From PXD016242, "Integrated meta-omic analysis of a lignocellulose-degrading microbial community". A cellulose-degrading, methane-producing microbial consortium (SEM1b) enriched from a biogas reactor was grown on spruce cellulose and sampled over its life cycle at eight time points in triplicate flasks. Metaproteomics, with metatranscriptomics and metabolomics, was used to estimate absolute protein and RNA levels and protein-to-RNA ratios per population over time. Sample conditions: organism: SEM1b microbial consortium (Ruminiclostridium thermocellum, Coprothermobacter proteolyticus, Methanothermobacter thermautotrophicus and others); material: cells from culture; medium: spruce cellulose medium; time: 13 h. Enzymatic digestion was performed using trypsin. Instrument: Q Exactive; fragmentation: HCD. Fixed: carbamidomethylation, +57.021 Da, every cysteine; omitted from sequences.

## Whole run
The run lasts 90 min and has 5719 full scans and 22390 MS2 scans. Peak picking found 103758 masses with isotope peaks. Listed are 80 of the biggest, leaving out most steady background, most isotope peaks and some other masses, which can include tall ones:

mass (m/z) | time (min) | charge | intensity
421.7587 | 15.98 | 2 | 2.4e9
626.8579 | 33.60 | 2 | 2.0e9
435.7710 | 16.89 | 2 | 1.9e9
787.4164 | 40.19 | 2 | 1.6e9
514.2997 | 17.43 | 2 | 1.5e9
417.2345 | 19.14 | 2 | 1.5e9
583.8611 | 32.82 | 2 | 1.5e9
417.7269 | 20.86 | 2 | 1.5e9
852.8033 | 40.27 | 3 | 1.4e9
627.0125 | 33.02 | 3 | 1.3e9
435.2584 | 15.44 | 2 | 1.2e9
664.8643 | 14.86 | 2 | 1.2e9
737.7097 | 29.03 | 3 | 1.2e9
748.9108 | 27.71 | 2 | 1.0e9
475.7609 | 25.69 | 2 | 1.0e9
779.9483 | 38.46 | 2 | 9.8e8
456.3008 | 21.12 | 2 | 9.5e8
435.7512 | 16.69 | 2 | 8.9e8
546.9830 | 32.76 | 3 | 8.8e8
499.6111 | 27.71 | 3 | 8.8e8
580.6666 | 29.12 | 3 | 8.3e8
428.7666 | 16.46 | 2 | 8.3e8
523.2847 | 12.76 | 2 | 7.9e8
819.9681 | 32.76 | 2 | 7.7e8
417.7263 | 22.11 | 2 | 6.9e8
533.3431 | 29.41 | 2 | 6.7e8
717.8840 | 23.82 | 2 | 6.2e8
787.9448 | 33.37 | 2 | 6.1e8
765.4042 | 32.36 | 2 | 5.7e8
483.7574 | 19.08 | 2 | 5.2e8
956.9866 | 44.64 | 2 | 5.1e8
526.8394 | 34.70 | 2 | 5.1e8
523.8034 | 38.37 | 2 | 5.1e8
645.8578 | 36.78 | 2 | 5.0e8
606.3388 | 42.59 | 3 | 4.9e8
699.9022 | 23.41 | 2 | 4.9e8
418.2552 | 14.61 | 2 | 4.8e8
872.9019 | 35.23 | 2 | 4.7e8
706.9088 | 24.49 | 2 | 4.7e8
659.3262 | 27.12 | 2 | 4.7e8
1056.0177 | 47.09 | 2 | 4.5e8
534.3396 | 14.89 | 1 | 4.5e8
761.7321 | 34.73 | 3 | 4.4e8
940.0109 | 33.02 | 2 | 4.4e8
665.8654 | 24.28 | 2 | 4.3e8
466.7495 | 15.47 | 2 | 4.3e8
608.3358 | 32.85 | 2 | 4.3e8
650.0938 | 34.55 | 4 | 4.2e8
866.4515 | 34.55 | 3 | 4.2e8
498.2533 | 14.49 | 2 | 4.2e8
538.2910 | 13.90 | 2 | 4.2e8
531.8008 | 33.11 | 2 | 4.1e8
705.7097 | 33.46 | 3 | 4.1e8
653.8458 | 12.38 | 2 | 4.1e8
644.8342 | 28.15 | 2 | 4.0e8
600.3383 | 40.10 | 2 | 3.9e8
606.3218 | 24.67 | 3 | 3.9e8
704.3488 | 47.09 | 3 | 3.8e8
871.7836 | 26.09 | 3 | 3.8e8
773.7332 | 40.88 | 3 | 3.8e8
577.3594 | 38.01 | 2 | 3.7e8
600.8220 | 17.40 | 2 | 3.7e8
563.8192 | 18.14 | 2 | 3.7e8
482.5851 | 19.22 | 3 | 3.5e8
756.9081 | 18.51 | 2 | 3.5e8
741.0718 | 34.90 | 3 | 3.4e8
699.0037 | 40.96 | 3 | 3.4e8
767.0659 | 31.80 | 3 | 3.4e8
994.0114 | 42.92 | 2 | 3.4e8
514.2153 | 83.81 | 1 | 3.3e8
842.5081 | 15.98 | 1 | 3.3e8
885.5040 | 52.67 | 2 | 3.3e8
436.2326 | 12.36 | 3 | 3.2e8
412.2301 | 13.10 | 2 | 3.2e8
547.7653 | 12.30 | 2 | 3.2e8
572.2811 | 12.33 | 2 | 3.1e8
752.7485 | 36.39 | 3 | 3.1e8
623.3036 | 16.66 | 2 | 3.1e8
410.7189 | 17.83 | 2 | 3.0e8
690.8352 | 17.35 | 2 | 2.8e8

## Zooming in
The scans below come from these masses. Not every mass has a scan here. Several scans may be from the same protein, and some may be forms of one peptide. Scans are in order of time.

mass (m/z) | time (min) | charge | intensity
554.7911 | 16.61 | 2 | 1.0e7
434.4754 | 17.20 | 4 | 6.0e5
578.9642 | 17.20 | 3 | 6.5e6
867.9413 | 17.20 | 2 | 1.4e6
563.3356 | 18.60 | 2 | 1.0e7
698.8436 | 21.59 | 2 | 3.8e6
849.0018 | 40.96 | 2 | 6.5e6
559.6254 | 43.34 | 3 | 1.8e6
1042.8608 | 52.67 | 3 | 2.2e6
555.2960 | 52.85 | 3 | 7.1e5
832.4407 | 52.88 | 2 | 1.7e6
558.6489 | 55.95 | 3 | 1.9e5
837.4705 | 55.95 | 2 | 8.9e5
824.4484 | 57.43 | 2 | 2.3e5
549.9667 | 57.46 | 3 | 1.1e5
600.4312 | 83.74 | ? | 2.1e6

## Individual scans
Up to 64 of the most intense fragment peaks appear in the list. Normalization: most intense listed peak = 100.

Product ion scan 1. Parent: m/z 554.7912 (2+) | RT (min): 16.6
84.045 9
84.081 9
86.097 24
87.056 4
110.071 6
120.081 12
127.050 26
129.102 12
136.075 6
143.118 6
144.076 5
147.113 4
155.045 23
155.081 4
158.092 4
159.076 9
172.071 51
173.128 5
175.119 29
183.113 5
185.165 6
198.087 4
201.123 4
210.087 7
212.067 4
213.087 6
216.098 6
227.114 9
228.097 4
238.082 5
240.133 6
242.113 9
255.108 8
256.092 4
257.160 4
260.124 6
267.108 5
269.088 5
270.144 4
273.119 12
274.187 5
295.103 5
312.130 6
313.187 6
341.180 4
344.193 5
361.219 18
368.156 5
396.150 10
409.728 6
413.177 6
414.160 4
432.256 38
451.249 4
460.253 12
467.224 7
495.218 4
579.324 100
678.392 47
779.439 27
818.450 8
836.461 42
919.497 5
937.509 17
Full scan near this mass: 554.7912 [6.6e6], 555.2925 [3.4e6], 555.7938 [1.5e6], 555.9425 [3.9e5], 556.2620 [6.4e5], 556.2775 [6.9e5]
Peak assignments:
mz,ion
87.056,imm. N
120.081,imm. F
144.076,a2
155.045,b2-17
158.092,y1-17
159.076,int TG
172.071,b2
173.128,int TV-28
175.119,y1
183.113,int TV-18
198.087,int NT-18
201.123,int TV
216.098,int NT
242.113,int TGT-18
255.108,b3-18
256.092,b3-17
257.160,y2-17
260.124,int TGT
273.119,b3
274.187,y2
312.130,b4-18
344.193,y3-17
361.219,y3
409.728,y8-18(2+)
413.177,b5-18
414.160,b5-17
432.256,y4
460.253,y9-18(2+)
579.324,y5
678.392,y6
779.439,y7
818.450,y8-18
836.461,y8
919.497,y9-18
937.509,y9
Proposed sequence: GNTGTVFASVR
ID confidence: confident

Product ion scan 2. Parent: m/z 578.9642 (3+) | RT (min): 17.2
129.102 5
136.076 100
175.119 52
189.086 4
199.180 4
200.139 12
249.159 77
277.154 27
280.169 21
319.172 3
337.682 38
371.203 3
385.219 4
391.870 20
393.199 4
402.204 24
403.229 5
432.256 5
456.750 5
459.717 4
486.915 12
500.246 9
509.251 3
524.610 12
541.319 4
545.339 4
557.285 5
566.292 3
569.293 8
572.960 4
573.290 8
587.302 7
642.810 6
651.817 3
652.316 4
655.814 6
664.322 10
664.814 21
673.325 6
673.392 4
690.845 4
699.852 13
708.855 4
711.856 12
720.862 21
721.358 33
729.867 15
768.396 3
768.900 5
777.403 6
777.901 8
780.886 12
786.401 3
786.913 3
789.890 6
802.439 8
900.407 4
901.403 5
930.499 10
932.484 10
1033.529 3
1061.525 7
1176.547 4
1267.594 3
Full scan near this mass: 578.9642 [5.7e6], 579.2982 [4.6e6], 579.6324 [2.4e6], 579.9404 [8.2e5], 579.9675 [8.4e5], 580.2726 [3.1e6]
Peak assignments:
mz,ion
136.076,imm. Y
175.119,y1
249.159,a2
277.154,b2
280.169,y4(2+)
337.682,y5(2+)
371.203,int DVR
385.219,y3-18
393.199,y6-18(2+)
402.204,y6(2+)
403.229,y3
459.717,y7(2+)
486.915,y12(3+)
500.246,int VRDE
524.610,y13(3+)
541.319,y4-18
572.960,precursor-18(3+)
573.290,precursor-17(3+)
587.302,y9(2+)
664.322,y11-18(2+)
664.814,y11-17(2+)
673.325,y11(2+)
720.862,y12-18(2+)
721.358,y12-17(2+)
729.867,y12(2+)
777.403,y13-18(2+)
777.901,y13-17(2+)
780.886,b13(2+)
901.403,y7-17
932.484,b8
1033.529,a9
1061.525,b9
1176.547,b10
Proposed sequence: YLIGDVRDEDRLDR
ID confidence: confident

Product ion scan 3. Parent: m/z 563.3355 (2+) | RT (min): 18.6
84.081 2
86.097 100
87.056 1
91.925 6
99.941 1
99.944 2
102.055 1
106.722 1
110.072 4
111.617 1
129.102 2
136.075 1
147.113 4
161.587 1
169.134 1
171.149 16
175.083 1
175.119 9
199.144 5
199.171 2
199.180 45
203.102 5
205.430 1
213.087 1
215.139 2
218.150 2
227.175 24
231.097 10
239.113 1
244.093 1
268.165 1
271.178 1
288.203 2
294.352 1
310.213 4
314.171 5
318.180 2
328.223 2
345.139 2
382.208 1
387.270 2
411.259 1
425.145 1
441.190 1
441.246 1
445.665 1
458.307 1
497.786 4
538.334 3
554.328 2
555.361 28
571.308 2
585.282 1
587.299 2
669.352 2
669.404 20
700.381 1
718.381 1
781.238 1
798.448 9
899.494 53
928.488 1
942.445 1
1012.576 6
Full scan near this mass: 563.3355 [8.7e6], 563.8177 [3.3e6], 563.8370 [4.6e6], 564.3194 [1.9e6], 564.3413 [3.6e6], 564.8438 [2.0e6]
Peak assignments:
mz,ion
86.097,imm. L/I
87.056,imm. N
102.055,imm. E
175.119,y1
199.180,a2
203.102,int TE-28
213.087,int TE-18
215.139,int LT
227.175,b2
231.097,int TE
244.093,int EN
268.165,int PAV
271.178,y2-17
288.203,y2
310.213,b3-18
328.223,b3
345.139,int TEN
382.208,int NPAV
387.270,y3
441.246,y8-18(2+)
458.307,y4
497.786,y9-18(2+)
538.334,y5-17
554.328,precursor-18(2+)
555.361,y5
571.308,b5
669.404,y6
798.448,y7
899.494,y8
1012.576,y9
Proposed sequence: ILTENPAVIR
ID confidence: confident
Probably mixed in: VVDLITHMAK (2+), giving y1 147.113, b2 199.144, y2 218.150, b3 314.171, y5 587.299, y6 700.381, y8 928.488

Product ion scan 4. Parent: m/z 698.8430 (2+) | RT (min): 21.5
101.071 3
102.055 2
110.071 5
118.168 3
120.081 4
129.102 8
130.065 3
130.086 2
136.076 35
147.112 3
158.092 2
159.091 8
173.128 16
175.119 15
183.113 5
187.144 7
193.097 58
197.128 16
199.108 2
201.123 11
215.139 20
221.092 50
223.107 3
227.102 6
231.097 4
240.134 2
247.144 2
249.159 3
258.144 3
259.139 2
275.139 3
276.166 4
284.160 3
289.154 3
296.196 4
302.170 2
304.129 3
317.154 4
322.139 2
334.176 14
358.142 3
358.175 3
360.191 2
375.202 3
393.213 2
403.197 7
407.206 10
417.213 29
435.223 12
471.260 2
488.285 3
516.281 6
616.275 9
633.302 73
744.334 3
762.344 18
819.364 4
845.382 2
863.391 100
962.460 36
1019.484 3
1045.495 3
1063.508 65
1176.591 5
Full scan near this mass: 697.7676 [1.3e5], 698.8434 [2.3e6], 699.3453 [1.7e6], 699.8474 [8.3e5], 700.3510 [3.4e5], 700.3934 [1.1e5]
Peak assignments:
mz,ion
102.055,imm. E
136.076,imm. Y
158.092,y1-17
173.128,int TV-28
175.119,y1
183.113,int TV-18
187.144,int IT-28
193.097,a2
197.128,int IT-18
199.108,int EP-28
201.123,int TV
215.139,int IT
221.092,b2
227.102,int EP
231.097,int TE
259.139,y2-17
276.166,y2
284.160,int TVT-18
302.170,int TVT
334.176,b3
358.142,int PEM
407.206,y3
417.213,b4-18
435.223,b4
516.281,b5-18
616.275,y5-17
633.302,y5
744.334,y6-18
762.344,y6
845.382,y7-18
863.391,y7
962.460,y8
1045.495,y9-18
1063.508,y9
1176.591,y10
Proposed sequence: GYITVTEPEMTR
ID confidence: confident

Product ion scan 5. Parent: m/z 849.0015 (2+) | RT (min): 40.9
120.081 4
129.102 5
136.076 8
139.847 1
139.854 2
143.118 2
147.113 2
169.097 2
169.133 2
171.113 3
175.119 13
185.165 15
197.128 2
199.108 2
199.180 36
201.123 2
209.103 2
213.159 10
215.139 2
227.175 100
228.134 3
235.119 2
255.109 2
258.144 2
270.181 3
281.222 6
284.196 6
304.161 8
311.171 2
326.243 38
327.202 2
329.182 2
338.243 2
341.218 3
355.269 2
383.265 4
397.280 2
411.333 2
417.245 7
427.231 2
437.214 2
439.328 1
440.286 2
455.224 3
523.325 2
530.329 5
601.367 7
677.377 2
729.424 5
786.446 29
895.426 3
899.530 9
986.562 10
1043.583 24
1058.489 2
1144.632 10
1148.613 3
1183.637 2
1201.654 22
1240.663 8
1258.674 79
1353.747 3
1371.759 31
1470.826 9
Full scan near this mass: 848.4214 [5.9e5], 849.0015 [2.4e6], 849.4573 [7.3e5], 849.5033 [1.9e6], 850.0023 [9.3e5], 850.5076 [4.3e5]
Peak assignments:
mz,ion
143.118,int IG-28
171.113,int IG
175.119,y1
185.165,int LV-28
199.180,a2
201.123,int SI
213.159,int LV
227.175,b2
228.134,int IGG
258.144,int GSI
270.181,int VIG
304.161,y2
326.243,b3
327.202,int VIGG
329.182,int IGGT
383.265,int LVIG
411.333,a4
417.245,y3
439.328,b4
530.329,y4
601.367,y5
677.377,y14-18(2+)
729.424,y6
786.446,y7
899.530,y8
986.562,y9
1043.583,y10
1144.632,y11
1183.637,y12-18
1201.654,y12
1240.663,y13-18
1258.674,y13
1353.747,y14-18
1371.759,y14
1470.826,y15
Proposed sequence: ILVIGGTGSIGQALIER
ID confidence: confident

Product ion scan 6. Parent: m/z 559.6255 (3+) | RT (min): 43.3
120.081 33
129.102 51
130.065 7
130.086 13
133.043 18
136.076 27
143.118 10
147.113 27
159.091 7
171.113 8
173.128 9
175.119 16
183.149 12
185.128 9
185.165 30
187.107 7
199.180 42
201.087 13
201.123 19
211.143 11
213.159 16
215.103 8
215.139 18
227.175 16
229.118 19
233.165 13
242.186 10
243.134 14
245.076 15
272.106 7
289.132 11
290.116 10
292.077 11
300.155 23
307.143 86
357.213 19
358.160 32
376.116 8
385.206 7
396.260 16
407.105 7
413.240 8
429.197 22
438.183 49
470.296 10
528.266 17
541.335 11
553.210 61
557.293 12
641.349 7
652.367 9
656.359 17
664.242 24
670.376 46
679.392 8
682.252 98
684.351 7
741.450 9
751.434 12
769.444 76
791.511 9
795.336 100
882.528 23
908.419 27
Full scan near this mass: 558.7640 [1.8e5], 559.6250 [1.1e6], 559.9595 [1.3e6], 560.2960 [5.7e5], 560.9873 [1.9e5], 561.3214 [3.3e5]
Peak assignments:
mz,ion
129.102,y1-18
130.086,y1-17
133.043,imm. C(cam)
147.113,y1
185.128,int LA
185.165,int VI-28
199.180,int II-28
201.087,int AE
201.123,int DL-28
213.159,int VI
215.139,int IE-28
227.175,int II
229.118,int DL
242.186,b2
243.134,int IE
245.076,int ED
289.132,y2-18
290.116,y2-17
292.077,int MC
300.155,int DLA
307.143,y2
357.213,b3
358.160,int IED
376.116,int EDM
407.105,int DMC
413.240,int LAEV
429.197,int DLAE
438.183,y3
470.296,b4
541.335,b5
553.210,y4
652.367,b6-18
664.242,y5-18
670.376,b6
682.252,y5
741.450,a7
751.434,b7-18
769.444,b7
795.336,y6
882.528,b8
908.419,y7
Proposed sequence: LKDLAEVIIEDMCK
ID confidence: confident

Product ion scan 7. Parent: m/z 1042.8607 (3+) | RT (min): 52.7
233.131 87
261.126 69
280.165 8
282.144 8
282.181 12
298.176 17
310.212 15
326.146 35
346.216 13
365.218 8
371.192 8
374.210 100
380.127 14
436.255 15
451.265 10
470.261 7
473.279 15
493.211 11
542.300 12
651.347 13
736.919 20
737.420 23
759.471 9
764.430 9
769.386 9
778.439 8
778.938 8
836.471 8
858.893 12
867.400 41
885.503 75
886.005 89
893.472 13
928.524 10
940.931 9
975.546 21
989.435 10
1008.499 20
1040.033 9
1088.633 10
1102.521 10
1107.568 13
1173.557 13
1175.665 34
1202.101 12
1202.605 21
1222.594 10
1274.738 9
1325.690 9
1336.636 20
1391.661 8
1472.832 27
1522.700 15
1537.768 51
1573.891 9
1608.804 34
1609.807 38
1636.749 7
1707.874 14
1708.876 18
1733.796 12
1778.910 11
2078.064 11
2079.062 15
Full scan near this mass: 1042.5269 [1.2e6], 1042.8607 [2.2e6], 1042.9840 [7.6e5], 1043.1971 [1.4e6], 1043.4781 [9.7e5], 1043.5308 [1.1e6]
Peak assignments: nothing assigned
Proposed sequence: no reliable match

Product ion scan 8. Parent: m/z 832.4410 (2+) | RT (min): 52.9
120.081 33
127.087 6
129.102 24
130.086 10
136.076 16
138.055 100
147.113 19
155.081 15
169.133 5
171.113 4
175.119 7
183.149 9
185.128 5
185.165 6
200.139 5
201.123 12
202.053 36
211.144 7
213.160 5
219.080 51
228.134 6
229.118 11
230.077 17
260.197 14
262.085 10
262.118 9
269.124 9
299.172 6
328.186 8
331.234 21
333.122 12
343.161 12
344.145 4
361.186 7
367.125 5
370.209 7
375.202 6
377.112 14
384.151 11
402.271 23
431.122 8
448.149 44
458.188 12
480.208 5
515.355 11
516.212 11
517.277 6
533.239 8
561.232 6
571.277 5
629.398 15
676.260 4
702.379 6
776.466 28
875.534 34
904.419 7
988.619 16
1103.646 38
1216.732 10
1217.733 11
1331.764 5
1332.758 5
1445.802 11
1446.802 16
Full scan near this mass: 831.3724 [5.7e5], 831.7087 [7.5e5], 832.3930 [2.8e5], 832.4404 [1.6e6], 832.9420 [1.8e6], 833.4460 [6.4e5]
Peak assignments:
mz,ion
120.081,imm. F
129.102,y1-18
130.086,y1-17
147.113,y1
155.081,b2-64
185.128,int LA
185.165,int IV-28
200.139,int NL-28
201.123,int DI-28
213.160,int IV
219.080,b2
228.134,int NL
229.118,int DI
230.077,int ND
260.197,y2
262.085,int M(ox)N
262.118,int FN
269.124,b3-64
299.172,int NLA
328.186,int DIV
331.234,y3
333.122,b3
343.161,int NDI
344.145,int DID
361.186,int VFN
370.209,int NLAA
375.202,int FNL
377.112,int M(ox)ND
384.151,b4-64
402.271,y4
431.122,b4-17
448.149,b4
458.188,int NDID
515.355,y5
533.239,a5
561.232,b5
629.398,y6
676.260,b6
776.466,y7
875.534,y8
988.619,y9
1103.646,y10
1216.732,y11
1217.733,y11+i
1331.764,y12
1332.758,y12+i
1445.802,y13
1446.802,y13+i
Proposed sequence: AM(ox)NDIDIVFNLAALK
ID confidence: confident

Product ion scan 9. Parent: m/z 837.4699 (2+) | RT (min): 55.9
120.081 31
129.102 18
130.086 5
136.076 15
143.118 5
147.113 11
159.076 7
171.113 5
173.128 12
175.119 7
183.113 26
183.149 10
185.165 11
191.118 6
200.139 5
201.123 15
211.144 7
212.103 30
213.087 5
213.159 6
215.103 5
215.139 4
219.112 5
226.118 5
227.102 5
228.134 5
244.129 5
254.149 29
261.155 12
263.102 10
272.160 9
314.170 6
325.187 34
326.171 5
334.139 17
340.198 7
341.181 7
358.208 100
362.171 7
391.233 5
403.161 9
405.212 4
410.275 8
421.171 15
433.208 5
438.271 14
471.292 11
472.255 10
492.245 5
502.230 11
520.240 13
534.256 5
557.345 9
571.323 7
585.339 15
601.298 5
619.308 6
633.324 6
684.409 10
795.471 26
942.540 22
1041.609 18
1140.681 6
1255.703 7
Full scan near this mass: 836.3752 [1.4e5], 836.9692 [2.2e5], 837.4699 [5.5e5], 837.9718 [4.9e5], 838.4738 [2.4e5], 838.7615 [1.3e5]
Peak assignments:
mz,ion
120.081,imm. F
129.102,y1-18
130.086,y1-17
147.113,y1
159.076,int SA
173.128,a2
183.113,b2-18
183.149,int IP-28
191.118,int AF-28
200.139,int NL-28
201.123,b2
211.144,int IP
212.103,int PN
215.103,int DV
219.112,int AF
228.134,int NL
244.129,y2-17
254.149,b3-18
261.155,y2
263.102,int FD
272.160,b3
314.170,int DVV
325.187,int PNL
334.139,int AFD
340.198,y3-18
341.181,y3-17
358.208,y3
362.171,int FDV
421.171,int SAFD
433.208,int AFDV
438.271,int PNLI
471.292,y4
472.255,int FPNL
534.256,b5
633.324,b6
795.471,y7
942.540,y8
1041.609,y9
1140.681,y10
1255.703,y11
Proposed sequence: ISAFDVVFPNLIPNK
ID confidence: confident

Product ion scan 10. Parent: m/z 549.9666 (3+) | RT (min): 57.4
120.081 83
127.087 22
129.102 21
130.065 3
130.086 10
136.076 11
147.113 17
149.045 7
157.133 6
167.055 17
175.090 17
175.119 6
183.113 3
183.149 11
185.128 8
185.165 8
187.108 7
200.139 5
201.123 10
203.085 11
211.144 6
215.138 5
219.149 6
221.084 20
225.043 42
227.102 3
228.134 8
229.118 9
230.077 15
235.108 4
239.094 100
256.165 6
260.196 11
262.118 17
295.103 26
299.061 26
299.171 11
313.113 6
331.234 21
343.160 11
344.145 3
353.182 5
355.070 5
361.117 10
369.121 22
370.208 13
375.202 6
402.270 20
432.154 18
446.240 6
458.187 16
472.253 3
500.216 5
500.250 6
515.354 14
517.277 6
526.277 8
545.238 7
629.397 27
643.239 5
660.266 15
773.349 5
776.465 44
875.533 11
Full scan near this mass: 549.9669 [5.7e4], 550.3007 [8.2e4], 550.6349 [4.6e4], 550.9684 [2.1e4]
Against scan 8, the neutral mass is about 15.99 Da lighter. Shared peaks include scan 8's y1, y2, y3, y4, y5, y6, y7 and y8. Shifted by that mass: that scan's b2 to 203.085, b4 to 432.154, b5 to 545.238, b6 to 660.266.
Peak assignments:
mz,ion
120.081,imm. F
129.102,y1-18
130.086,y1-17
147.113,y1
175.090,a2
203.085,b2
256.165,int LAA
260.196,y2
299.171,int NLA
331.234,y3
343.160,int NDI
344.145,int DID
361.117,int MND
370.208,int NLAA
375.202,int FNL
402.270,y4
432.154,b4
446.240,int FNLA
458.187,int NDID
515.354,y5
545.238,b5
629.397,y6
643.239,b6-17
660.266,b6
773.349,b7
776.465,y7
875.533,y8
Proposed sequence: AMNDIDIVFNLAALK
ID confidence: confident

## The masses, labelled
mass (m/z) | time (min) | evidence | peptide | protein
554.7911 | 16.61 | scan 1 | GNTGTVFASVR | Polysaccharide biosynthesis protein CapD (A3DHK5)
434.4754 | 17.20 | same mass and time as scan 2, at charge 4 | YLIGDVRDEDRLDR | Polysaccharide biosynthesis protein CapD (A3DHK5)
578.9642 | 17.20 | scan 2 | YLIGDVRDEDRLDR | Polysaccharide biosynthesis protein CapD (A3DHK5)
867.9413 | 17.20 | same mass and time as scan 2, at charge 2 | YLIGDVRDEDRLDR | Polysaccharide biosynthesis protein CapD (A3DHK5)
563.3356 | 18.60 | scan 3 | ILTENPAVIR | Polysaccharide biosynthesis protein CapD (A3DHK5)
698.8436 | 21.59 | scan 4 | GYITVTEPEMTR | Polysaccharide biosynthesis protein CapD (A3DHK5)
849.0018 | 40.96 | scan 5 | ILVIGGTGSIGQALIER | Polysaccharide biosynthesis protein CapD (A3DHK5)
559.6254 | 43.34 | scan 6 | LKDLAEVIIEDMCK | Polysaccharide biosynthesis protein CapD (A3DHK5)
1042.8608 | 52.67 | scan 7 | unknown | -
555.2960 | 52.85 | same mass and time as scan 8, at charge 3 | AM(ox)NDIDIVFNLAALK | Polysaccharide biosynthesis protein CapD (A3DHK5)
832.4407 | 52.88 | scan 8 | AM(ox)NDIDIVFNLAALK | Polysaccharide biosynthesis protein CapD (A3DHK5)
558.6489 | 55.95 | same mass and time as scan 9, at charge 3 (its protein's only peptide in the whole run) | ISAFDVVFPNLIPNK | purC (rests on one peptide)
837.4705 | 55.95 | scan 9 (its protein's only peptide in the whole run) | ISAFDVVFPNLIPNK | purC (rests on one peptide)
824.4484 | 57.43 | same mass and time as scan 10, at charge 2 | AMNDIDIVFNLAALK | Polysaccharide biosynthesis protein CapD (A3DHK5)
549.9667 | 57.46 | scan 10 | AMNDIDIVFNLAALK | Polysaccharide biosynthesis protein CapD (A3DHK5)
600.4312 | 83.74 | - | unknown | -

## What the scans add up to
- Scans 1, 2, 3, 4, 5, 6, 8 and 10: 7 peptides of Polysaccharide biosynthesis protein CapD (Cthe_2232, A3DHK5, Acetivibrio thermocellus). These scans cover residues 7-33, 57-85, 154-164, 187-198 and 232-245 of its 332 residues.